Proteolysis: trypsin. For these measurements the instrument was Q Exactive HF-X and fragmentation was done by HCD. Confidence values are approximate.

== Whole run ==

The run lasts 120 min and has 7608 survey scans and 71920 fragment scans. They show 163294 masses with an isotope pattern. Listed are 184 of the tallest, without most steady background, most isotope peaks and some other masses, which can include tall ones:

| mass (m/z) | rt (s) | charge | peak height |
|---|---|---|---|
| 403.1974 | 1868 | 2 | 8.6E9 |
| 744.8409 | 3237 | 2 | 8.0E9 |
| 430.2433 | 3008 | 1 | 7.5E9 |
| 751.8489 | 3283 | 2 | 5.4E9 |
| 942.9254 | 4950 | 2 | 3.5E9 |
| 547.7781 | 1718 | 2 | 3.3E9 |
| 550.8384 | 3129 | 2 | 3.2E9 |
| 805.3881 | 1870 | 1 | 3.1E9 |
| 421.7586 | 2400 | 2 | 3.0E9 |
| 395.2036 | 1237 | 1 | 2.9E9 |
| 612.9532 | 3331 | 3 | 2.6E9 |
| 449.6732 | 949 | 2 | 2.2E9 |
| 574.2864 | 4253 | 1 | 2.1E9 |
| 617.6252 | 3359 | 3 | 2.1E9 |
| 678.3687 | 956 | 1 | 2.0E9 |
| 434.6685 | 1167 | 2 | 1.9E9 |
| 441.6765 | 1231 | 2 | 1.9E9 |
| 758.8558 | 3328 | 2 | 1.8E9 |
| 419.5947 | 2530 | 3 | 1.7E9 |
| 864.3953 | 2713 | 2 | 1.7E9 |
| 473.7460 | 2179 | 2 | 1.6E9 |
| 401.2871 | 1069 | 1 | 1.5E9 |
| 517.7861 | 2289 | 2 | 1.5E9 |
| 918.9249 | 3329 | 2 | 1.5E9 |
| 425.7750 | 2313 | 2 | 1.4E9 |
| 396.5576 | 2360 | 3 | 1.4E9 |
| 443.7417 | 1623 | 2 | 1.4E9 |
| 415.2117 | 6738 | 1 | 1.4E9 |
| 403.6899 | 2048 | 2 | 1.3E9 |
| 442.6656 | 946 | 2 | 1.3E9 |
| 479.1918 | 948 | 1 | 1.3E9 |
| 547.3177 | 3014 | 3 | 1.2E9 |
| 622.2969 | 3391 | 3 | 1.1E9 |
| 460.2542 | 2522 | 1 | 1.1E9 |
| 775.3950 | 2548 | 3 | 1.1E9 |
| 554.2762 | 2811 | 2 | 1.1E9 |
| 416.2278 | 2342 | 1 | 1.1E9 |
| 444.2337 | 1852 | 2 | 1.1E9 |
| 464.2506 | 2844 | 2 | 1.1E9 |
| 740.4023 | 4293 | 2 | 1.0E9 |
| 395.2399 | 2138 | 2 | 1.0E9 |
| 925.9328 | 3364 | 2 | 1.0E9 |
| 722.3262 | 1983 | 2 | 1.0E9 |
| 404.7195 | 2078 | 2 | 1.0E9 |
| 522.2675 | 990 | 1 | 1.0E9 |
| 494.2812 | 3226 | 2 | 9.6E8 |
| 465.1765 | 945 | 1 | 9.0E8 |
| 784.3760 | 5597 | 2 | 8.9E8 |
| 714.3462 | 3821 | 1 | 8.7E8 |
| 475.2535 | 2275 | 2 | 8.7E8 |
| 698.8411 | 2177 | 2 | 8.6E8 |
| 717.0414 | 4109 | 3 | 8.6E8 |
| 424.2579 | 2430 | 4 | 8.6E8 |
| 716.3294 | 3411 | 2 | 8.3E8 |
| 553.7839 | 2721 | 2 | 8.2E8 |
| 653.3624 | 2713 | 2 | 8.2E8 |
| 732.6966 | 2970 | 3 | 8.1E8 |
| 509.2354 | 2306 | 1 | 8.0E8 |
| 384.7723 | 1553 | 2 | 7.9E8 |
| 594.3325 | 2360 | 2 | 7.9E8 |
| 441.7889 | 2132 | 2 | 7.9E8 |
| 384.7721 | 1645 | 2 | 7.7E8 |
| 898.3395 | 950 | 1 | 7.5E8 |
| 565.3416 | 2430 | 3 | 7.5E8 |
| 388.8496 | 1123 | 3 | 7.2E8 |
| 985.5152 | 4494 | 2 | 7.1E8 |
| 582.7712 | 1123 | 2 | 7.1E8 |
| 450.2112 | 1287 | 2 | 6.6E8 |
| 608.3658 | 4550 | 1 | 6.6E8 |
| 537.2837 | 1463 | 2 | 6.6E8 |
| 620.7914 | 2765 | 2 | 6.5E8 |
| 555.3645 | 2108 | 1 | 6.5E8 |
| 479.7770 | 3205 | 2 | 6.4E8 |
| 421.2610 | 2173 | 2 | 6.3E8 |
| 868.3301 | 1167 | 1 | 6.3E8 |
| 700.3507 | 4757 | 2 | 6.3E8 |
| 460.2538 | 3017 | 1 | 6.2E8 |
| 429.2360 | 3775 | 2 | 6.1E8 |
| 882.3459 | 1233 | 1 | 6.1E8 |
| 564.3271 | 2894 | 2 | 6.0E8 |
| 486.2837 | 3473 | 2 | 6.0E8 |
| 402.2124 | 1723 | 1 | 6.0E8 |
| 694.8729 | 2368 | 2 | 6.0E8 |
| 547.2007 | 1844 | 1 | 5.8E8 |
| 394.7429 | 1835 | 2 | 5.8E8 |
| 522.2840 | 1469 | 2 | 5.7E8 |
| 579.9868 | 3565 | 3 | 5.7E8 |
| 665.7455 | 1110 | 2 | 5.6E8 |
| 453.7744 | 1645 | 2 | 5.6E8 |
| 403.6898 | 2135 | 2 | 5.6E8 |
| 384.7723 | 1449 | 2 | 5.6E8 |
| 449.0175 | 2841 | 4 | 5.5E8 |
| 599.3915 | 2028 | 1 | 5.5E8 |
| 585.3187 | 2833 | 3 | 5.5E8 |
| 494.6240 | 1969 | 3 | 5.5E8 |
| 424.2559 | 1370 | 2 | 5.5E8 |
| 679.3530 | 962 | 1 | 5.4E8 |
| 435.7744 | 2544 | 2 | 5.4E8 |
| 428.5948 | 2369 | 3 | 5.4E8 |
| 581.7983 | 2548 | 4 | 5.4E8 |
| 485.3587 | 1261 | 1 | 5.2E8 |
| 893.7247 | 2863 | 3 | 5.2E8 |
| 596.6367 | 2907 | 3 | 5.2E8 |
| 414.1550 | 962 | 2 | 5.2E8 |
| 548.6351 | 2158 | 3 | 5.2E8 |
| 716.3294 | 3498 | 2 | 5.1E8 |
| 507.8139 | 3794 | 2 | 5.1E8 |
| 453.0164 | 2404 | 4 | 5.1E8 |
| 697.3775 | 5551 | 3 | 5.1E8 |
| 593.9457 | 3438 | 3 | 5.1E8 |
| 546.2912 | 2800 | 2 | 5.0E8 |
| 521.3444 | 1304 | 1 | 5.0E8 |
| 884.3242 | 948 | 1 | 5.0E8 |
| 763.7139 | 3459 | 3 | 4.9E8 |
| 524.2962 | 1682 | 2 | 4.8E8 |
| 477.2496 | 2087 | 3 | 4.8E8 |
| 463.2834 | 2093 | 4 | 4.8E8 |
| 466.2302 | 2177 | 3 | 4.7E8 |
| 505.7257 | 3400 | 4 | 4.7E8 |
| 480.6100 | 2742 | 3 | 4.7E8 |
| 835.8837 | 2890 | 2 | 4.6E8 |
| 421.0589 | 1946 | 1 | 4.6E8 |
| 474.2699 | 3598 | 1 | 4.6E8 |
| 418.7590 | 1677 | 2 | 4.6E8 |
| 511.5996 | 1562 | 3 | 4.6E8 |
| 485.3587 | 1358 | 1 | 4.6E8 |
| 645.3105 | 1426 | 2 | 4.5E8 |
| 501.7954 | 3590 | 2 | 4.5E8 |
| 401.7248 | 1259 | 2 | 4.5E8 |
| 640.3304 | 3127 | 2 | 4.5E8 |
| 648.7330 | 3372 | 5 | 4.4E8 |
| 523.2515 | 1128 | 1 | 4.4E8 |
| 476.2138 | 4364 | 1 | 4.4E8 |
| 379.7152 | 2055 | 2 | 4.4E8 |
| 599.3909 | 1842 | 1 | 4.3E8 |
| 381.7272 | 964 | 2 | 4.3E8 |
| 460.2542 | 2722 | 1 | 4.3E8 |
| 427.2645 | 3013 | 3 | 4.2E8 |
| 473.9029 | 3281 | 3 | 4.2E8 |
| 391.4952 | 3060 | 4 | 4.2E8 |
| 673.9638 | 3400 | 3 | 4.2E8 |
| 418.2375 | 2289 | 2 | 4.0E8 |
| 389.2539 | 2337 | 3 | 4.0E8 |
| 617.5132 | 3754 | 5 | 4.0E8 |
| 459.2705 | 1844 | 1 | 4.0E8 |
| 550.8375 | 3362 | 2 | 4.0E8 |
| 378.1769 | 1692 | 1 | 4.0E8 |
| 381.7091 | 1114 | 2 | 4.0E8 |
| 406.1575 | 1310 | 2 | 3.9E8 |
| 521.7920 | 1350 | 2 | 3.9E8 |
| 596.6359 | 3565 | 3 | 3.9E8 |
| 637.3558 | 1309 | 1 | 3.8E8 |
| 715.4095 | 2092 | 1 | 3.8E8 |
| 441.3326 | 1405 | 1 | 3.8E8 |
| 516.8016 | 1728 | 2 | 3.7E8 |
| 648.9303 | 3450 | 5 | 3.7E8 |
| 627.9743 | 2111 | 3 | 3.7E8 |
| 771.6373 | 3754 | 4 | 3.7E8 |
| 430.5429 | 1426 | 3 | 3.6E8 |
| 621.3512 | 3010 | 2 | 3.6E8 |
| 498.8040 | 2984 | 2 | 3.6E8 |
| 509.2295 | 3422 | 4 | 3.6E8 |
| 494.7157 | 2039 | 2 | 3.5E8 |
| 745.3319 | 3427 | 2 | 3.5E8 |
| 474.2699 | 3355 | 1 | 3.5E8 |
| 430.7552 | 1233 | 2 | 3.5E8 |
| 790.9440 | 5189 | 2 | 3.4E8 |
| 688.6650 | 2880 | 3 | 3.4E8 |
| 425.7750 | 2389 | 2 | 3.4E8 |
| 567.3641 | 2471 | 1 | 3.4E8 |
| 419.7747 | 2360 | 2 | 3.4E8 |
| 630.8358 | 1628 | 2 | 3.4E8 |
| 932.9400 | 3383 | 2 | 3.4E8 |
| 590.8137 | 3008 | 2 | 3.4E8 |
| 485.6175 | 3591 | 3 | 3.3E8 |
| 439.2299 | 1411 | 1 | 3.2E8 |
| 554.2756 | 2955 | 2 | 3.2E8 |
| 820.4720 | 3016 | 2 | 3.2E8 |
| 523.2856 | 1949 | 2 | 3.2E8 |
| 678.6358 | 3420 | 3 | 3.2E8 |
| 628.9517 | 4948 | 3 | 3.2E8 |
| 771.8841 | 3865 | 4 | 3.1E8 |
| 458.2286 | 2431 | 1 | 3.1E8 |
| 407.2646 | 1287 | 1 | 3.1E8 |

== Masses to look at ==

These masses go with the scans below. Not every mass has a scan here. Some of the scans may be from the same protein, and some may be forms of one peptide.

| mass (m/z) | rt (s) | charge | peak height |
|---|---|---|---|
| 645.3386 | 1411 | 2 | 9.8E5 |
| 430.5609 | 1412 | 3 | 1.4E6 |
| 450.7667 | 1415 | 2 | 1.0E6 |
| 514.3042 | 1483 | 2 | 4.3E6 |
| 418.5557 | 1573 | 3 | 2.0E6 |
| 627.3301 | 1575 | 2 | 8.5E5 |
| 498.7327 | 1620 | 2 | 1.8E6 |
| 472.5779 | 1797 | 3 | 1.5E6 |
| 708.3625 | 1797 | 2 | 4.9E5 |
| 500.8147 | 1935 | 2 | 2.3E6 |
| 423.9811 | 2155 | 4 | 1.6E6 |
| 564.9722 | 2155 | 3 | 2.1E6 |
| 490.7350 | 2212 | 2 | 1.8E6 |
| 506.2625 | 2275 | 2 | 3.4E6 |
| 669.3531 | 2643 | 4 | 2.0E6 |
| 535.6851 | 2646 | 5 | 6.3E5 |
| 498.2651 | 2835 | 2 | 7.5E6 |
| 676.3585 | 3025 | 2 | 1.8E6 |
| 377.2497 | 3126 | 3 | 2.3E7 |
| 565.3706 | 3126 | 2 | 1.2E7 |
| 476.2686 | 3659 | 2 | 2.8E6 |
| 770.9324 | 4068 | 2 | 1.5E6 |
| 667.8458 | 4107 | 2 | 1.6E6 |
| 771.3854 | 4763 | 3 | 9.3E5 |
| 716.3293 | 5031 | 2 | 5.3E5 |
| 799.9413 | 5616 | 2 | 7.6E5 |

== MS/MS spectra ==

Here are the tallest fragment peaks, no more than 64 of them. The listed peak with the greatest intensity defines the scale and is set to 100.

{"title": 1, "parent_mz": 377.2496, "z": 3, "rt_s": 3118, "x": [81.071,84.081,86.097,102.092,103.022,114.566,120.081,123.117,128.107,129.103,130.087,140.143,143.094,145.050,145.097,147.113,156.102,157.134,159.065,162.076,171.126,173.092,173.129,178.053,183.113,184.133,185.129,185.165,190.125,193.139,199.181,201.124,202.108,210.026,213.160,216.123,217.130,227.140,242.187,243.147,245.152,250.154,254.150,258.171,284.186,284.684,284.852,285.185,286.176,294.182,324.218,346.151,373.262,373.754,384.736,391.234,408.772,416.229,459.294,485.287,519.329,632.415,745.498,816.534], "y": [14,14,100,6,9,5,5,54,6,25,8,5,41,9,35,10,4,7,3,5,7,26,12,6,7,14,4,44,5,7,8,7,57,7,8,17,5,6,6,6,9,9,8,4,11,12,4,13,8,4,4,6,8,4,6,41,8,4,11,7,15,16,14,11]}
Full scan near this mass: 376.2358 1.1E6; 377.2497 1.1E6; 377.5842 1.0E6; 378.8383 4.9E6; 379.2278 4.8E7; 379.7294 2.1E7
Annotated peaks: y1 +K (147.113), y2 +F (294.182), y3 +P (391.234), y4 +K (519.329), y5 +I (632.415), y6 +I (745.498), y7 +A (816.534), y7^2+ (408.772), y8^2+ +T (459.294), b2 +LV (213.160), y1-H2O (129.103), y1-NH3 (130.087), a2 (185.165), internal TAI (286.176), immonium K-NH3 (84.081), immonium L/I (86.097), immonium F (120.081)
Leading candidate: LVTAIIKPFK
P(correct): 0.99
Lower-ranked matches: none found

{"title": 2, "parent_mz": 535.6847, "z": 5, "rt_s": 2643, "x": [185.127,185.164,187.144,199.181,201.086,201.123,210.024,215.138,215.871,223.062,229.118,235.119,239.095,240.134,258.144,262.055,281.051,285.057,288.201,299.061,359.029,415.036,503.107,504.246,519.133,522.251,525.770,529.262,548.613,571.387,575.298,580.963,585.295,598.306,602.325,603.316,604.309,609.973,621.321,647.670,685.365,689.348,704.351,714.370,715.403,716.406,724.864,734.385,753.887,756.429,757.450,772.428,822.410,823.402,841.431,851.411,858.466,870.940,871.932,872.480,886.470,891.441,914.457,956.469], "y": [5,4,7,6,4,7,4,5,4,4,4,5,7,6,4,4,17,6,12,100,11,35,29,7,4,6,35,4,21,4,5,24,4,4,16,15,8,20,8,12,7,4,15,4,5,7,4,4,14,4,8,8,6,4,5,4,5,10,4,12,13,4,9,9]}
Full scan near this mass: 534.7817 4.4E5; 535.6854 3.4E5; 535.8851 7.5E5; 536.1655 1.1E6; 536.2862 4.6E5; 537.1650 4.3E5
Annotated peaks: y2 +IR (288.201), y6 (823.402), y8^2+ +AR (525.770), y11^2+ +NKD (704.351), y12^2+ +V (753.887), y13^2+ +H (822.410), y13^3+ (548.613), y14^2+ +P (870.940), y14^3+ (580.963), y15^2+ +S (914.457), y15^3+ (609.973), y16^3+ +I (647.670), y17^3+ +L (685.365), b2 +EK (258.144), b4 +YT (522.251), b5 +V (621.321), b2-H2O (240.134), b4-H2O (504.246), b5-H2O (603.316)
Leading candidate: EKYTVLISPHVNKDARDQYEIR
P(correct): 0.99
Lower-ranked matches: none found
Probable co-eluting peptide: ALNGIEIQGR (2+), giving b2 (185.127), y5 (602.325), y6 (715.403), y7 (772.428), y8 (886.470)

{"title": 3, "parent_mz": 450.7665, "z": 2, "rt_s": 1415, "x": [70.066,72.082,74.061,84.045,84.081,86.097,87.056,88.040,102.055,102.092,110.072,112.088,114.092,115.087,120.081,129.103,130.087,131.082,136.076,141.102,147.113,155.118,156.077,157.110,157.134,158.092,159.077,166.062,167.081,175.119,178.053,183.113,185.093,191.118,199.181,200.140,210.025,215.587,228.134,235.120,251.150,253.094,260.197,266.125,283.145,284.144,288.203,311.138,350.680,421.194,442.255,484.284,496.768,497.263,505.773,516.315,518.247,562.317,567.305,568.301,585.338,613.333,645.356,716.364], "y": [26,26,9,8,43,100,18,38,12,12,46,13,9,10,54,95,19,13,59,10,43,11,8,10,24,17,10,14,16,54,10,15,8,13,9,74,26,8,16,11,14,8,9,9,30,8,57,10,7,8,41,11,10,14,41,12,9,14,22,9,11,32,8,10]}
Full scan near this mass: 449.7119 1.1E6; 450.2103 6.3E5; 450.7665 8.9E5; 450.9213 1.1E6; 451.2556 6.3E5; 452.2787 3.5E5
Annotated peaks: y1 +R (175.119), y2 +L (288.203), b4 (484.284), b5 +E (613.333), y1-H2O (157.110), y1-NH3 (158.092), a2 (157.134), a5 (585.338), parent-NH3^2+ (442.255), immonium E-H2O (84.045), immonium L/I (86.097), immonium E (102.055), immonium R-NH3 (112.088)
Leading candidate: LAR[Methyl]EELR
P(correct): 0.10
Lower-ranked matches: IAR[Methyl]EEIR (confidence 0.10); LAR[Methyl]EEIR (confidence 0.10); something else (confidence 0.70)
Leucine and isoleucine cannot be told apart here.
Source protein: Similar to voltage-dependent calcium channel T-type alpha 1I subunit (Esi_0162_0059, D7FM04), if the peptide is right

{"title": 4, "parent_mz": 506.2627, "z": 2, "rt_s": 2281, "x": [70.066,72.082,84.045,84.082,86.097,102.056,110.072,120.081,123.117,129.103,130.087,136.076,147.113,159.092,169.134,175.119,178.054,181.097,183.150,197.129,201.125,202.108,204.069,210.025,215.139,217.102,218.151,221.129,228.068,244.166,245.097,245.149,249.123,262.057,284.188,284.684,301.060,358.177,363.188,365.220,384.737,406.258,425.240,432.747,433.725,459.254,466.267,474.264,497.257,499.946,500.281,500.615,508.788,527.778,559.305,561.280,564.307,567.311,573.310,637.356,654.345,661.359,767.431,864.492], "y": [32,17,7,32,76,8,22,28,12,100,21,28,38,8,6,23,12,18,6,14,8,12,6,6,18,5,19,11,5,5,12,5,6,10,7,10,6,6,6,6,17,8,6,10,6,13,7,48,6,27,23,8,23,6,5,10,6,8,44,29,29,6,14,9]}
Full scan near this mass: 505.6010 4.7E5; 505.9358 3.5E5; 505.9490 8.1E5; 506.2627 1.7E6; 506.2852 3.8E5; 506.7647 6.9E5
Annotated peaks: y1 +K (147.113), y2 +A (218.151), y3 +F (365.220), y4 +T (466.267), y5 +T (567.311), y6 +S (654.345), y7 +L (767.431), y8 +P (864.492), y8^2+ (432.747), b2 +M[Oxidation]P (245.097), b3 +L (358.177), y1-H2O (129.103), y1-NH3 (130.087), y2-NH3 (201.125), b2-CH4SO (181.097), a2 (217.102), parent-CH4SO^2+ (474.264), parent-H2O^2+ (497.257), immonium P (70.066), immonium K-NH3 (84.082), immonium L/I (86.097), immonium F (120.081)
Leading candidate: M[Oxidation]PLSTTFAK
P(correct): 0.99
Lower-ranked matches: none found

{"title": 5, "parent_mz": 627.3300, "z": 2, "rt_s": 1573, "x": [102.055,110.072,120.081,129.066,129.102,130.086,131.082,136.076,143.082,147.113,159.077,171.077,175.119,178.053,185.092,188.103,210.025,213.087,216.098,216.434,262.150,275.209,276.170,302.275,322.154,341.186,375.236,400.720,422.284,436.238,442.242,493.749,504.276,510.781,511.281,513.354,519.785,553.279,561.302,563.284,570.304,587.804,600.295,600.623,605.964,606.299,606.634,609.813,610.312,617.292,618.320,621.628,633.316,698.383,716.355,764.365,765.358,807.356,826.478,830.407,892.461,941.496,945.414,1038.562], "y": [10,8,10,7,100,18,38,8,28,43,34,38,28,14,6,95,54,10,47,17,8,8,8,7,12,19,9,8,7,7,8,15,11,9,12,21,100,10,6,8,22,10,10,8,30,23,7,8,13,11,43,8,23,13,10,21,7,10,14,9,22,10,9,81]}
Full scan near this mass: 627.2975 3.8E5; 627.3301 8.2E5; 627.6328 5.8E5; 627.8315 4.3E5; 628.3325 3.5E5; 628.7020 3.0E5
Annotated peaks: y1 +K (147.113), y2 +K (275.209), y3 +F (422.284), y5 +FE (698.383), y6 +K (826.478), y7 +D (941.496), y8 +P (1038.562), y8^2+ (519.785), y9^2+ +T (570.304), b2 +NT (216.098), y1-H2O (129.102), y1-NH3 (130.086), y5-NH3^2+ (341.186), y8-H2O^2+ (510.781), y8-NH3^2+ (511.281), y9-H2O^2+ (561.302), a2 (188.103), parent-H2O^2+ (618.320), internal PD-CO (185.092), internal PD (213.087), internal KF (276.170), internal PDKFE (617.292), internal PDKFEF (764.365), immonium E (102.055), immonium F (120.081)
Leading candidate: NTPDKFEFKK
P(correct): 0.99
Lower-ranked matches: none found

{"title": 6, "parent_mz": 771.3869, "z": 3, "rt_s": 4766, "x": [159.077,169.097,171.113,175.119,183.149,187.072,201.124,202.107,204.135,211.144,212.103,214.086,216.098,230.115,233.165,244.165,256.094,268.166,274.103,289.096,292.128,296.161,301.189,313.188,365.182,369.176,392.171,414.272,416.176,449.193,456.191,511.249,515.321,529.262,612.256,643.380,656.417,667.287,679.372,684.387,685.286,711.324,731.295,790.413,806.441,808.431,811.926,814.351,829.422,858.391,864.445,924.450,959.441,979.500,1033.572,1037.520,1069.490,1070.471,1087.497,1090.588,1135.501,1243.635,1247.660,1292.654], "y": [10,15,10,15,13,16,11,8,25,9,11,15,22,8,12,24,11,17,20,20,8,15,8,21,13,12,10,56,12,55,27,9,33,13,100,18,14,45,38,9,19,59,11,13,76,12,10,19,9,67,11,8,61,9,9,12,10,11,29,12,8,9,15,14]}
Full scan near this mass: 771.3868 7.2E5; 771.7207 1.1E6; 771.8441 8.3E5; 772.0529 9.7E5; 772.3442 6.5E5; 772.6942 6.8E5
Annotated peaks: y1 +R (175.119), y17^2+ (979.500), b9 (924.450)
Leading candidate: [Gln->pyro-Glu]-QTAADRAVQIATQAGWNDTRR
P(correct): 0.60
Lower-ranked matches: something else (confidence 0.40)

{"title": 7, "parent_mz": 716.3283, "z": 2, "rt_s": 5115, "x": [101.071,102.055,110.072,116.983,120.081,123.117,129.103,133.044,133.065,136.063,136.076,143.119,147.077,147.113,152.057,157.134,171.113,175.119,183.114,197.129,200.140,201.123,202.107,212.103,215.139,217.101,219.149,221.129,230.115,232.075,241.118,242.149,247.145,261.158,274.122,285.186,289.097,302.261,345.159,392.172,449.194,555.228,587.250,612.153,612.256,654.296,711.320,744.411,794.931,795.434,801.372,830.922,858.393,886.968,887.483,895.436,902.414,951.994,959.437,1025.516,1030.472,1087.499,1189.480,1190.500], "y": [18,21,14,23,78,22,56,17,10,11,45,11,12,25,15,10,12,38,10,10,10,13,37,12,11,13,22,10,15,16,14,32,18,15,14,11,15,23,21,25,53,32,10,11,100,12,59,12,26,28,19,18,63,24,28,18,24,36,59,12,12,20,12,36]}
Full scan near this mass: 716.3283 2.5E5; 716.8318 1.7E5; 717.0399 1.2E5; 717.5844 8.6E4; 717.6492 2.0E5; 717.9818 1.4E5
Annotated peaks: y1 +R (175.119), y7 (858.393), y8 +T (959.437), y9 +Q (1087.499), a1 (102.055), immonium H (110.072)
Leading candidate: ESQQTHGMMNLR
P(correct): 0.70
Lower-ranked matches: something else (confidence 0.30)

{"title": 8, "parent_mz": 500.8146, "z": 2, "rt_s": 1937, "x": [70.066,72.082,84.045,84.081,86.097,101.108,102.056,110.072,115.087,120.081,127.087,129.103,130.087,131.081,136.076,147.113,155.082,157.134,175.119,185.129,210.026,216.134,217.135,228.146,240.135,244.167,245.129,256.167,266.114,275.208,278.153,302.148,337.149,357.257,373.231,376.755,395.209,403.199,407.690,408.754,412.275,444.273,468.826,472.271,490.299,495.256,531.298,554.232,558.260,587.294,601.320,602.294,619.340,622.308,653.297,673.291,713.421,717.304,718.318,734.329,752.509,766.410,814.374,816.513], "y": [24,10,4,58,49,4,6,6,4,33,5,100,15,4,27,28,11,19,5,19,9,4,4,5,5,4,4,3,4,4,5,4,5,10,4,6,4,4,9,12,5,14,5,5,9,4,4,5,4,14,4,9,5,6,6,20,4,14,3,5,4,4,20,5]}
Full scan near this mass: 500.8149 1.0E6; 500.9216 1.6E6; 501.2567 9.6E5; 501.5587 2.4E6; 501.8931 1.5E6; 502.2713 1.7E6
Annotated peaks: y1 +K (147.113), y6^2+ (373.231), y7 +A (816.513), y7^2+ (408.754), y8^2+ +A (444.273), b2 +LA (185.129), b3 +A (256.167), b4 +M[Oxidation] (403.199), b5 +K (531.298), y1-H2O (129.103), y1-NH3 (130.087), y7-CH4SO (752.509), y7-CH4SO^2+ (376.755), y8-CH4SO^2+ (412.275), a2 (157.134), immonium P (70.066), immonium K-NH3 (84.081), immonium L/I (86.097), immonium K (101.108)
Leading candidate: LAAM[Oxidation]KLPIK
P(correct): 0.99
Lower-ranked matches: none found
Probable co-eluting peptide: RAPFDM[Oxidation]FEGGTKK (3+), giving b2 (228.146), y2 (275.208), y5 (490.299), b5 (587.294), y6 (619.340), b6 (734.329), y7 (766.410)

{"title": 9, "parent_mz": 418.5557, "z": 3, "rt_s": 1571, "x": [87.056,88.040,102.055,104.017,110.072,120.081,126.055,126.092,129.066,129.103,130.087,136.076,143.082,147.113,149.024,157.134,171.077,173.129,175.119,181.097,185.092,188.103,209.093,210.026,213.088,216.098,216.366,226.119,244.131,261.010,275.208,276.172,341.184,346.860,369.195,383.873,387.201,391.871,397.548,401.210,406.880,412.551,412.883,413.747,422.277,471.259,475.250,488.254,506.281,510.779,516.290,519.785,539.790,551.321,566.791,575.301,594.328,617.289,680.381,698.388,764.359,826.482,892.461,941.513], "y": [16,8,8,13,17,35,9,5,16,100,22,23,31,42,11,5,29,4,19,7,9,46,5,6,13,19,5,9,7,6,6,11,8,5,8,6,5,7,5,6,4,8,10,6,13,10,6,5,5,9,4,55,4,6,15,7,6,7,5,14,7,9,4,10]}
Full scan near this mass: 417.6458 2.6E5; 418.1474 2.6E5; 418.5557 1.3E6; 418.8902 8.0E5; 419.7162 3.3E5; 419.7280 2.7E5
The same neutral mass as scan 5, at another charge and at about the same time. The peaks in common include scan 5's b2, y1, y2, y3, y5, y6, y7 and y8^2+.
Annotated peaks: y1 +K (147.113), y2 +K (275.208), y3 +F (422.277), y4 +E (551.321), y5 +F (698.388), y6 +K (826.482), y6^2+ (413.747), y7 +D (941.513), y7^2+ (471.259), y8^2+ +P (519.785), y8^3+ (346.860), b2 +NT (216.098), y1-H2O (129.103), y1-NH3 (130.087), y5-H2O (680.381), y5-NH3^2+ (341.184), y8-H2O^2+ (510.779), a1 (87.056), a2 (188.103), parent-H2O^3+ (412.551), parent-NH3^3+ (412.883), internal PD-CO (185.092), internal PD (213.088), internal DK (244.131), internal KF (276.172), internal PDKF (488.254), internal PDKFE (617.289), internal PDKFEF (764.359), immonium D (88.040), immonium E (102.055), immonium F (120.081)
Leading candidate: NTPDKFEFKK
P(correct): 0.99
Lower-ranked matches: none found

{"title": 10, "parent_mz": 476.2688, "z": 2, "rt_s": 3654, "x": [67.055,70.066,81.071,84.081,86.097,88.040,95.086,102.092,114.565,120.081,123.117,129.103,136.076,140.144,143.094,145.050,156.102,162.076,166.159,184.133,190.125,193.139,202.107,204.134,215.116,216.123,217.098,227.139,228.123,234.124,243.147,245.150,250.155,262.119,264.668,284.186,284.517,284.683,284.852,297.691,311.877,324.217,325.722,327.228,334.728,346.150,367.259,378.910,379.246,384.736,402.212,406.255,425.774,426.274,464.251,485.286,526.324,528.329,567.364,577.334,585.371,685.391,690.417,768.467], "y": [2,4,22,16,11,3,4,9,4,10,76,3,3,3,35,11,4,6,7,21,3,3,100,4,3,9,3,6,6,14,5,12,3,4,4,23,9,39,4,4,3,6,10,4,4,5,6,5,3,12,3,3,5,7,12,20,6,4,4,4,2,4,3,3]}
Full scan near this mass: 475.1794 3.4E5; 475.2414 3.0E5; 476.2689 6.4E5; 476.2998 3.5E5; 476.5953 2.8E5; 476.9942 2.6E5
Annotated peaks: y2 +GK (204.134), y4 +PY (464.251), y5 +L (577.334), y6 +L (690.417), b2 +NF (262.119), y1-H2O (129.103), a2 (234.124), immonium P (70.066), immonium K-NH3 (84.081), immonium L/I (86.097), immonium F (120.081), immonium Y (136.076)
Leading candidate: NFLLPYGK
P(correct): 0.90
Lower-ranked matches: none found

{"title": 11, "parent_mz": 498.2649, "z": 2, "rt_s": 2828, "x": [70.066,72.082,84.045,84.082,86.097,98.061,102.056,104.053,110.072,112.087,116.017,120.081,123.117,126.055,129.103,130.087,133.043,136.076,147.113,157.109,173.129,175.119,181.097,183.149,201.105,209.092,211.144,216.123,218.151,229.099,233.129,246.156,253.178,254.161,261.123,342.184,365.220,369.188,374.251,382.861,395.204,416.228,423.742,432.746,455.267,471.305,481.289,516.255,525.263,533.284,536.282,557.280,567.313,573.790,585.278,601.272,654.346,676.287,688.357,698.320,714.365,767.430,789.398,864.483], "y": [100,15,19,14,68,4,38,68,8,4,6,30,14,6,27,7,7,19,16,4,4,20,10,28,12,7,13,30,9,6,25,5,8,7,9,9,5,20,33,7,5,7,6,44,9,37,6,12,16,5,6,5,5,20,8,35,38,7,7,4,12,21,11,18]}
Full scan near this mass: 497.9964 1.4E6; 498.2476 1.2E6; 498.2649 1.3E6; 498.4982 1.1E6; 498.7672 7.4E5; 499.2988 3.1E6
Against scan 4, this peptide measures about 16.00 Da lighter. Recurring here: scan 4's y1, y2, y3, y5, y6, y7, y8 and y8^2+. Shifted by that mass: that scan's b2 to 229.099, b3 to 342.184.
Annotated peaks: y1 +K (147.113), y2 +A (218.151), y3 +F (365.220), y5 +TT (567.313), y6 +S (654.346), y7 +L (767.430), y8 +P (864.483), y8^2+ (432.746), b2 +MP (229.099), b3 +L (342.184), y1-H2O (129.103), y1-NH3 (130.087), y8-H2O^2+ (423.742), a2 (201.105), internal PL-CO (183.149), internal PL (211.144), immonium P (70.066), immonium K-NH3 (84.082), immonium L/I (86.097), immonium M (104.053), immonium F (120.081)
Leading candidate: MPLSTTFAK
P(correct): 0.99
Lower-ranked matches: none found

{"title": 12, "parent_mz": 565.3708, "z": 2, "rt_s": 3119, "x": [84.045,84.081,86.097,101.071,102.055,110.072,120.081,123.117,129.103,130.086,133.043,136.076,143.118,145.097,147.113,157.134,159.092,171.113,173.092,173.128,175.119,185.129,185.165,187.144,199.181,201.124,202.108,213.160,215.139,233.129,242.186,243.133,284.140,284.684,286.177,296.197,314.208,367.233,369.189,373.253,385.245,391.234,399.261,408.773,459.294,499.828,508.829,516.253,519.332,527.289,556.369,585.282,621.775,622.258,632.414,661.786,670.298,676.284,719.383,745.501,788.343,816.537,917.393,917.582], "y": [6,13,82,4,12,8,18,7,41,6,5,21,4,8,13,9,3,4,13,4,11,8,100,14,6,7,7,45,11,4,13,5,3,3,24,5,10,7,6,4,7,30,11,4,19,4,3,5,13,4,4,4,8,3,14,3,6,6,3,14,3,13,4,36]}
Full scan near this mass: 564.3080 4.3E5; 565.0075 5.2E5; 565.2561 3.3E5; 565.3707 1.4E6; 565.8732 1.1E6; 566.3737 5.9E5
Same neutral mass as scan 1, at another charge and at about the same time. The peaks in common include scan 1's y1, y3, y4, y5, y6, y7, y7^2+ and y8^2+.
Annotated peaks: y1 +K (147.113), y3 +PF (391.234), y4 +K (519.332), y5 +I (632.414), y6 +I (745.501), y6^2+ (373.253), y7 +A (816.537), y7^2+ (408.773), y8 +T (917.582), y8^2+ (459.294), y9^2+ +V (508.829), b2 +LV (213.160), b3 +T (314.208), b4 +A (385.245), y1-H2O (129.103), y1-NH3 (130.086), y9-H2O^2+ (499.828), b3-H2O (296.197), b4-H2O (367.233), a2 (185.165), parent-H2O^2+ (556.369), internal TA-CO (145.097), internal AI-CO (157.134), internal TA (173.092), internal VT-CO (173.128), internal AI (185.129), internal VT (201.124), internal IK (242.186), internal TAI (286.177), internal TAII (399.261), immonium K-NH3 (84.081), immonium L/I (86.097), immonium F (120.081)
Leading candidate: LVTAIIKPFK
P(correct): 0.99
Lower-ranked matches: none found

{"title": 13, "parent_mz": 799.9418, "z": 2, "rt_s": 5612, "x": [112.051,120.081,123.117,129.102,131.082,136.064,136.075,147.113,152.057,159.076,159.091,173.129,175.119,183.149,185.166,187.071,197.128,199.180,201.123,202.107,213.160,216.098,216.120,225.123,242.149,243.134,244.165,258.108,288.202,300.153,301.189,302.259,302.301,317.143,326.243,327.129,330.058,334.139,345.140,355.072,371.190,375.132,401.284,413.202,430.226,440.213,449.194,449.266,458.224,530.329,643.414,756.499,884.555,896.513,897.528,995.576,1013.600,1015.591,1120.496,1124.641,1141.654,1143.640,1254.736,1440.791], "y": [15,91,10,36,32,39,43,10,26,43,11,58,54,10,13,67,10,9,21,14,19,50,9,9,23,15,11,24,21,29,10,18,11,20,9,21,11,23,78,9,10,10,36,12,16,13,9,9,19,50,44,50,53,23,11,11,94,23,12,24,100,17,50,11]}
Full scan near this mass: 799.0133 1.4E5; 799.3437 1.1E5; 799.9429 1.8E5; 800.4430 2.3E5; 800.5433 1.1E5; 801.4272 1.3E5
Annotated peaks: y1 +R (175.119), y2 +L (288.202), y3 +L (401.284), y4 +E (530.329), y5 +L (643.414), y6 +L (756.499), y7 +Q (884.555), y8 +E (1013.600), y9 +Q (1141.654), y10 +L (1254.736), y12 +GE (1440.791), b2 +SA (159.076), b3 +G (216.098), b4 +E (345.140), b5 +L (458.224), b4-H2O (327.129), b5-H2O (440.213), a2 (131.082), a4 (317.143), a5 (430.226), internal GE (187.071), internal EL-H2O (225.123), internal LQ (242.149), internal EL (243.134), internal QE (258.108), internal GEL (300.153), internal ELQ (371.190)
Leading candidate: SAGELQEQLLELLR
P(correct): 0.99
Lower-ranked matches: none found

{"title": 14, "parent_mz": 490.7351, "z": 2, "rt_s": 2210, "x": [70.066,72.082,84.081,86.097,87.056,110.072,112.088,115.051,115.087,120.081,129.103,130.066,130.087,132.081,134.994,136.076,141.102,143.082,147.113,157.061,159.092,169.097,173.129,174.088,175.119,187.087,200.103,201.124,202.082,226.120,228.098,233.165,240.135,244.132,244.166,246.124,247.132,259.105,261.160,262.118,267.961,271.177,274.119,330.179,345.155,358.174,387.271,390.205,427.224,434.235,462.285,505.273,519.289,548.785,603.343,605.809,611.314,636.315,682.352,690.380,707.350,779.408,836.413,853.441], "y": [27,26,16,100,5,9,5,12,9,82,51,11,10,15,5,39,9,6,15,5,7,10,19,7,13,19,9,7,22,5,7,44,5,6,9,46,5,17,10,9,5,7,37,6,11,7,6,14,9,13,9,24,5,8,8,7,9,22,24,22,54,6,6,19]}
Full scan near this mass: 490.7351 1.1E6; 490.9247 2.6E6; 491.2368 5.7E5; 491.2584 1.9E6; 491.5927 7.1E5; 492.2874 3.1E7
Annotated peaks: y1 +R (175.119), y4 +GTT (434.235), y5 +A (505.273), y6 +M (636.315), y7 +A (707.350), b2 +SW (274.119), b3 +A (345.155), y5-H2O^2+ (244.132), a2 (246.124), immonium R-NH3 (112.088), immonium W (159.092)
Leading candidate: SWAMAGTTR
P(correct): 0.99
Lower-ranked matches: none found

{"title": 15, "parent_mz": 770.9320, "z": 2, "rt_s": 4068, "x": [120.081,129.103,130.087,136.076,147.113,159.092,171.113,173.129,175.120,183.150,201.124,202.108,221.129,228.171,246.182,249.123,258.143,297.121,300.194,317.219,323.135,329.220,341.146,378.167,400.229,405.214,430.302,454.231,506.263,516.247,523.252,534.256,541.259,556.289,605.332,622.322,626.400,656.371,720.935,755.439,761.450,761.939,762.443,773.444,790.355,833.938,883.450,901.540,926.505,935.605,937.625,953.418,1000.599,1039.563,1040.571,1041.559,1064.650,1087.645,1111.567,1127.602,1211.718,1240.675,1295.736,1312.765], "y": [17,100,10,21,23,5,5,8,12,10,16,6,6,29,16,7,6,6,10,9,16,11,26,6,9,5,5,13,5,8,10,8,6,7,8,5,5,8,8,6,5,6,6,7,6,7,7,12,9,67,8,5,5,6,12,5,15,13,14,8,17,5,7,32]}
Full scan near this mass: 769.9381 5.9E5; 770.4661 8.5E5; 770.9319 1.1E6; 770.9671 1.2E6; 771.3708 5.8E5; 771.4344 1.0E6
Annotated peaks: y1 +K (147.113), y2 +V (246.182), y3 +A (317.219), y4 +L (430.302), y7 +DVE (773.444), y8 +K (901.540), y9 +V (1000.599), y10 +S (1087.645), b3 +[Gln->pyro-Glu]-QTQ (341.146), b4 +L (454.231), b5 +S (541.259), b8 +VKD (883.450), b10 +VE (1111.567), b10^2+ (556.289), y1-H2O (129.103), y1-NH3 (130.087), y3-NH3 (300.194), y7-H2O (755.439), y12-NH3^2+ (656.371), b3-H2O (323.135), b5-H2O (523.252), b6-H2O (622.322), parent-H2O^2+ (761.939), parent-H2O^2+ isotope (762.443)
Leading candidate: [Gln->pyro-Glu]-QTQLSVKDVELAVK
P(correct): 0.99
Lower-ranked matches: none found
Probable co-eluting peptide: VKTFEPVLLLGPAR (2+), giving y1 (175.120), b2 (228.171), b3 (329.220), y4 (400.229), b5 (605.332), y6 (626.400), y9 (935.605), y10 (1064.650), y11 (1211.718), y12 (1312.765)

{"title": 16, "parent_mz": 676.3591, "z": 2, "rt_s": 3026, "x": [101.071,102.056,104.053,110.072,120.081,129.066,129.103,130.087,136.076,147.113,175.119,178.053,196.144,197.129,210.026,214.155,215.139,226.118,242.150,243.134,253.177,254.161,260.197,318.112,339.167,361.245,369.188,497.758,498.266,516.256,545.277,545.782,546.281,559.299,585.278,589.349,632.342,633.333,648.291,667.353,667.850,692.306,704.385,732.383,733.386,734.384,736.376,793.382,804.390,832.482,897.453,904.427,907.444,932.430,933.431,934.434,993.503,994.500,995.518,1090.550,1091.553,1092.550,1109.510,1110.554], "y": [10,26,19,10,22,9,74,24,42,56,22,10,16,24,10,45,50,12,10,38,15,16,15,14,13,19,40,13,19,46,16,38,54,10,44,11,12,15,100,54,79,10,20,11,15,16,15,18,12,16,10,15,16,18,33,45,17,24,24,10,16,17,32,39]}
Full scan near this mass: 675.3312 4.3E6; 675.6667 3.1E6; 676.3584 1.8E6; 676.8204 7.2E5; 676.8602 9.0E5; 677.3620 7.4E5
Annotated peaks: y1 +K (147.113), y2 +L (260.197), y3 +T (361.245), y5 +LD (589.349), y6 +D (704.385), y7 +K (832.482), y9 +DY (1110.554), b2 +QI (242.150), y1-H2O (129.103), y1-NH3 (130.087), y9-H2O (1092.550), b3-H2O (339.167), a1 (101.071), a2 (214.155), parent-H2O^2+ (667.353), parent-NH3^2+ (667.850), immonium Y (136.076)
Leading candidate: QIDYKDLDTLK
P(correct): 0.99
Lower-ranked matches: none found

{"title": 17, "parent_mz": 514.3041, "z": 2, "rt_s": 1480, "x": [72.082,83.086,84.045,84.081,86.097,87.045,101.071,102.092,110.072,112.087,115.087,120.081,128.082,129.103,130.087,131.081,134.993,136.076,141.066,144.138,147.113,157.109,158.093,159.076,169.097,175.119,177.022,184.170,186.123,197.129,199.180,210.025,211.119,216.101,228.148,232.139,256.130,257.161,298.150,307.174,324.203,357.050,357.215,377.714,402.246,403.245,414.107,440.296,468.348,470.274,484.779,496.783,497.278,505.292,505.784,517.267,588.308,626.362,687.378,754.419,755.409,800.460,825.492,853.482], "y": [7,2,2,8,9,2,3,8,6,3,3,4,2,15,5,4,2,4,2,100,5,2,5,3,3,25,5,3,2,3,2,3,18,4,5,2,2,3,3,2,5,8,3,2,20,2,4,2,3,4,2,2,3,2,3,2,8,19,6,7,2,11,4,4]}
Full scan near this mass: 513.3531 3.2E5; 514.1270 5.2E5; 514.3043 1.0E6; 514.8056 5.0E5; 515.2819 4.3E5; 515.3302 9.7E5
Annotated peaks: y1 +R (175.119), y3 +QV (402.246), y4 +D (517.267), y5 +A (588.308), y6 +V (687.378), y7 +L (800.460), b2 +AR (228.148), b4 +LV (440.296), b6 +AD (626.362), b7 +Q (754.419), b7^2+ (377.714), b8 +V (853.482), y1-H2O (157.109), y1-NH3 (158.093), y2-NH3 (257.161), y8-NH3^2+ (470.274), b2-NH3 (211.119), b3-NH3 (324.203), a8 (825.492), parent-H2O^2+ (505.292), parent-NH3^2+ (505.784), immonium V (72.082), immonium Q-NH3 (84.045), immonium L/I (86.097), immonium Q (101.071), immonium R-NH3 (112.087)
Leading candidate: ARLVADQVR
P(correct): 0.99
Lower-ranked matches: none found

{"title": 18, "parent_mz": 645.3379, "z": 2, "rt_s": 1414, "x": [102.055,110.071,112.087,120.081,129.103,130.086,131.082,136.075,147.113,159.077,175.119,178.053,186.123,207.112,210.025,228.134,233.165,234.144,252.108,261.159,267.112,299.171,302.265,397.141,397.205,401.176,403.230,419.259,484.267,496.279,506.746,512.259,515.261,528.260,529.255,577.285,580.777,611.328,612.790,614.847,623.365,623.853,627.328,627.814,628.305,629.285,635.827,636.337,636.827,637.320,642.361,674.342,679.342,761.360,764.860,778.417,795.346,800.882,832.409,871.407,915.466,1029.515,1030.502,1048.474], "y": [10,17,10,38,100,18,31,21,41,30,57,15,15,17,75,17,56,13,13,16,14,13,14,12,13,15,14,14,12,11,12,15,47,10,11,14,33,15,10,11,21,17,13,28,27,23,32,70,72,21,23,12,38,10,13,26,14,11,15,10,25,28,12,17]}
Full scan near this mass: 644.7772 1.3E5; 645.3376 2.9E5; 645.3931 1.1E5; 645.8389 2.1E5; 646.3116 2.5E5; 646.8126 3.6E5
Annotated peaks: y1 +K (147.113), y4 +SGK (419.259), y6 +ME (679.342), y7 +V (778.417), y8 +H (915.466), y9 +N (1029.515), y9^2+ (515.261), b2 +FI (261.159), b4 +NH (512.259), b5 +V (611.328), b7 +ME (871.407), y1-H2O (129.103), y1-NH3 (130.086), y9-NH3^2+ (506.746), a2 (233.165), a4 (484.267), parent-H2O^2+ (636.337), parent-NH3^2+ (636.827), immonium E (102.055), immonium H (110.071), immonium F (120.081)
Leading candidate: FINHVMESGKK
P(correct): 0.99
Lower-ranked matches: none found

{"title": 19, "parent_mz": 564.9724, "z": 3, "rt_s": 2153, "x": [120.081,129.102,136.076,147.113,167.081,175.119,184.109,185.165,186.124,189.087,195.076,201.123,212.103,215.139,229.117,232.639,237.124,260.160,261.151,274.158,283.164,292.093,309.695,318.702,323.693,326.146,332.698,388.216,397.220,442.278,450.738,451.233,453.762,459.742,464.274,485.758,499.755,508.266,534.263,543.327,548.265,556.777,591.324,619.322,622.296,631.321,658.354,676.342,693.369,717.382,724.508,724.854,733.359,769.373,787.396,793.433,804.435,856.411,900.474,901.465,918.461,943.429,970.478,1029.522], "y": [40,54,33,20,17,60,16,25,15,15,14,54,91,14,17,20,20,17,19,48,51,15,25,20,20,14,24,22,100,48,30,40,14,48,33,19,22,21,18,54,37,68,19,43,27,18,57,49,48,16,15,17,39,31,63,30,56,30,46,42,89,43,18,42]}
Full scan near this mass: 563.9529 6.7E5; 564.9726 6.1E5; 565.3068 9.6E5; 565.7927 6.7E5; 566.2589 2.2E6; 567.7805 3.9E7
Annotated peaks: y1 +R (175.119), y4 +PAV (442.278), y5 +T (543.327), y6 +D (658.354), y7 +E (787.396), y8 +L (900.474), y9 +E (1029.522), b4 (464.274), b4^2+ (232.639), b5^2+ +T (283.164), b6^2+ +V (332.698), b7 +E (793.433), b7^2+ (397.220), b8^2+ +L (453.762), b5-H2O^2+ (274.158), b6-H2O^2+ (323.693), b7-H2O^2+ (388.216)
Leading candidate: RIGHTVELEDTPAVR
P(correct): 0.99
Lower-ranked matches: none found

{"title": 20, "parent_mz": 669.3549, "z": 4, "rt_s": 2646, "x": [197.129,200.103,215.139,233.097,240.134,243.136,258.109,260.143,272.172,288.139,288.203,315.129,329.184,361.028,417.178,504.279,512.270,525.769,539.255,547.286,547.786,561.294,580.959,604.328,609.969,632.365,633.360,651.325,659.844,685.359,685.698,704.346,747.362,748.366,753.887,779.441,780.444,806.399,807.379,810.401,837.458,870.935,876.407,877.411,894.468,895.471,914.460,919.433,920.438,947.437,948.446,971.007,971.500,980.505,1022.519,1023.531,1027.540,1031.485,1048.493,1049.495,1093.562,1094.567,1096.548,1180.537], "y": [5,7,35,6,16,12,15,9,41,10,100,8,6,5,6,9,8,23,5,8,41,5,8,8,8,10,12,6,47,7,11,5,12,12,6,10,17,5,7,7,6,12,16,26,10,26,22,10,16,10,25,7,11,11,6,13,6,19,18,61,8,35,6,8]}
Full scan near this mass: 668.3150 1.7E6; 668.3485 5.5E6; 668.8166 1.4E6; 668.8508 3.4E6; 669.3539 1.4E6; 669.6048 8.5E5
The same neutral mass as scan 2, at another charge and at about the same time. The peaks in common include that scan's y8^2+, y11^2+, y12^2+, y14^2+, y14^3+, y15^2+, y15^3+ and y17^3+.
Annotated peaks: y2 +IR (288.203), y8^2+ (525.769), y11^2+ +NKD (704.346), y12^2+ +V (753.887), y14^2+ +PH (870.935), y14^3+ (580.959), y15^2+ +S (914.460), y15^3+ (609.969), y16^2+ +I (971.007), y17^2+ +L (1027.540), y17^3+ (685.359), b2-H2O (240.134), y17^3+ isotope (685.698), y16^2+ isotope (971.500)
Leading candidate: EKYTVLISPHVNKDARDQYEIR
P(correct): 0.90
Lower-ranked matches: none found
Probable co-eluting peptide: GVMTAEDAAESVR (2+), giving b3 (288.139), y5 (561.294), y7 (747.362), y8 (876.407), y9 (947.437), y10 (1048.493)

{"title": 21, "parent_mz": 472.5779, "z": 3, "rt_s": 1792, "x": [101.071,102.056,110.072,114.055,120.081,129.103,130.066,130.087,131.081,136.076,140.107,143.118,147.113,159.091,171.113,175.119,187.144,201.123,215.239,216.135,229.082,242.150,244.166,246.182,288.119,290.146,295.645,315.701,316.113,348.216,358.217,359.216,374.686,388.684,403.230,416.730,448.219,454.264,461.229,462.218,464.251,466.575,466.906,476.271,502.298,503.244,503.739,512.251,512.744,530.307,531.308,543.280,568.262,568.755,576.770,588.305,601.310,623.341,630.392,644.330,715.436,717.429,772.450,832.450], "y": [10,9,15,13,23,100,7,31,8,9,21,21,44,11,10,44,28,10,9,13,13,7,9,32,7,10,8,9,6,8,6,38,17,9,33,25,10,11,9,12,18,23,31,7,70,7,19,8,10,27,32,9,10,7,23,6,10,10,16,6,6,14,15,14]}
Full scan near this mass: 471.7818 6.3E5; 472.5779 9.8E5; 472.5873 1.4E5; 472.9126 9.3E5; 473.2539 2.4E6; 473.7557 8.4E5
Annotated peaks: y1 +K (147.113), y2 +V (246.182), y4 +TE (476.271), y5 +F (623.341), y10^2+ (644.330), y1-H2O (129.103), y1-NH3 (130.087), b4-NH3 (462.218), b5-NH3^2+ (295.645), b6-NH3^2+ (388.684), b8-H2O^2+ (512.251), b8-NH3^2+ (512.744), b9-H2O^2+ (576.770), a1 (101.071), parent-H2O^3+ (466.575), parent-NH3^3+ (466.906), immonium E (102.056), immonium H (110.072), immonium F (120.081), immonium W (159.091)
Leading candidate: QGHRQWFTEVK
P(correct): 0.99
Lower-ranked matches: none found

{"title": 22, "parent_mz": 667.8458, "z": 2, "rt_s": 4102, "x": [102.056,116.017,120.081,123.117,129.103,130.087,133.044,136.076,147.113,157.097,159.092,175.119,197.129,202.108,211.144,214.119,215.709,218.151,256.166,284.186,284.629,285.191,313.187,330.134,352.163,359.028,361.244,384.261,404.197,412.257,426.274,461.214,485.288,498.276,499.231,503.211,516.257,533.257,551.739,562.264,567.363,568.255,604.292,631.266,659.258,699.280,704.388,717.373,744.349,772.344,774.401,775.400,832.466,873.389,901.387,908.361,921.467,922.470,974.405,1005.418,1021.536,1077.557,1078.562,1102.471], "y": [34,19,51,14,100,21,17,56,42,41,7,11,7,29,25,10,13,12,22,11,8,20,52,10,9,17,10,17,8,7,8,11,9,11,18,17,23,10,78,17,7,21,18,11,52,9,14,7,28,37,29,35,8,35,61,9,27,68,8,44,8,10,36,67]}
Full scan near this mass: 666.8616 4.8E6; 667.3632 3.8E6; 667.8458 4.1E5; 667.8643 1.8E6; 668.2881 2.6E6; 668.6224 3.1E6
Relative to scan 16, this peptide measures about 17.03 Da lighter. The peaks in common include scan 16's y1, y3, y6 and y7.
Annotated peaks: y1 +K (147.113), y3 +TL (361.244), y6 +DLD (704.388), y7 +K (832.466), y8^2+ +Y (498.276), b4 (503.211), y1-H2O (129.103), y1-NH3 (130.087), a2 (197.129), immonium Y (136.076)
Leading candidate: [Gln->pyro-Glu]-QIDYKDLDTLK
P(correct): 0.90
Lower-ranked matches: none found
Probable co-eluting peptide: GVVGVFGLAADEAK (2+), giving b2 (157.097), y2 (218.151), b3 (256.166), b4 (313.187), b5 (412.257), y5 (533.257), y6 (604.292), y7 (717.373), y8 (774.401), y9 (921.467), y11 (1077.557)

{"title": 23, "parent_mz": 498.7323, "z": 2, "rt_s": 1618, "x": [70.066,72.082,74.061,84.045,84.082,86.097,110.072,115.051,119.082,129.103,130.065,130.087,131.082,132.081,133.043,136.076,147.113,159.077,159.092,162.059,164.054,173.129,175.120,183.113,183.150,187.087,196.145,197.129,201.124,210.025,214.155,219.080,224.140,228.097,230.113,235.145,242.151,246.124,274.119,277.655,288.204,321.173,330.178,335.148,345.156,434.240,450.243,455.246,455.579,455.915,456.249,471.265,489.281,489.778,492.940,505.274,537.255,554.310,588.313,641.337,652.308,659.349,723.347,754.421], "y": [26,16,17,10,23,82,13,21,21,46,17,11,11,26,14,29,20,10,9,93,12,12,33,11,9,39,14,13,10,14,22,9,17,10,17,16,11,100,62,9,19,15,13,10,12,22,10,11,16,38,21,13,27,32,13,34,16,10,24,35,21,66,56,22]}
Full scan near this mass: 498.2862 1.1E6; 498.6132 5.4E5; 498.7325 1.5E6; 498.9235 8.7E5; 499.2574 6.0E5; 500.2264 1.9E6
Against scan 14, this peptide measures about 15.99 Da heavier. The peaks in common include that scan's b2, b3, y1, y4 and y5. Shifted by that mass: that scan's y6 to 652.308, y7 to 723.347.
Annotated peaks: y1 +R (175.120), y4 +GTT (434.240), y5 +A (505.274), y6 +M[Oxidation] (652.308), y7 +A (723.347), b2 +SW (274.119), b3 +A (345.156), y6-CH4SO (588.313), y7-CH4SO (659.349), a2 (246.124), internal AGT (230.113), immonium T (74.061), immonium W (159.092)
Leading candidate: SWAM[Oxidation]AGTTR
P(correct): 0.99
Lower-ranked matches: none found

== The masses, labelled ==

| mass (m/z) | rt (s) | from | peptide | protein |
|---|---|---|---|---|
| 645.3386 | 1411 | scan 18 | FINHVMESGKK | - |
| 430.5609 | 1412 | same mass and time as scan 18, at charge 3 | FINHVMESGKK | - |
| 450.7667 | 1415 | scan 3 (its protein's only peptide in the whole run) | LAR[Methyl]EELR (only a guess) | Similar to voltage-dependent calcium channel T-type alpha 1I subunit (D7FM04), if the peptide is right (rests on one peptide) |
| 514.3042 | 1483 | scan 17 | ARLVADQVR | - |
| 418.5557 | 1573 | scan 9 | NTPDKFEFKK | - |
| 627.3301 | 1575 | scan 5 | NTPDKFEFKK | - |
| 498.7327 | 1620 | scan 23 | SWAM[Oxidation]AGTTR | - |
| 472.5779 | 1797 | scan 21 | QGHRQWFTEVK | - |
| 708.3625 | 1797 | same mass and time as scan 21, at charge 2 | QGHRQWFTEVK | - |
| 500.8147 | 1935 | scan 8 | LAAM[Oxidation]KLPIK | - |
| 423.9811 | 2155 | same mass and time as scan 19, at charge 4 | RIGHTVELEDTPAVR | - |
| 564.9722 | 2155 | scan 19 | RIGHTVELEDTPAVR | - |
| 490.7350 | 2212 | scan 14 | SWAMAGTTR | - |
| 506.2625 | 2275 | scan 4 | M[Oxidation]PLSTTFAK | - |
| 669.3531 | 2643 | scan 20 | EKYTVLISPHVNKDARDQYEIR | - |
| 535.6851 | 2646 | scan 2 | EKYTVLISPHVNKDARDQYEIR | - |
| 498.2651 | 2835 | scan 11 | MPLSTTFAK | - |
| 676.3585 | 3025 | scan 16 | QIDYKDLDTLK | - |
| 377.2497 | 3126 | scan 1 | LVTAIIKPFK | - |
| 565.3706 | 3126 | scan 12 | LVTAIIKPFK | - |
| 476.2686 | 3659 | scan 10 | NFLLPYGK | - |
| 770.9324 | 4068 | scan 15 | [Gln->pyro-Glu]-QTQLSVKDVELAVK | - |
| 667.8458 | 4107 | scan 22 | [Gln->pyro-Glu]-QIDYKDLDTLK | - |
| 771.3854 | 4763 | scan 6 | [Gln->pyro-Glu]-QTAADRAVQIATQAGWNDTRR (uncertain) | - |
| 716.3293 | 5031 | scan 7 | ESQQTHGMMNLR (uncertain) | - |
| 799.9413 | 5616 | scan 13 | SAGELQEQLLELLR | - |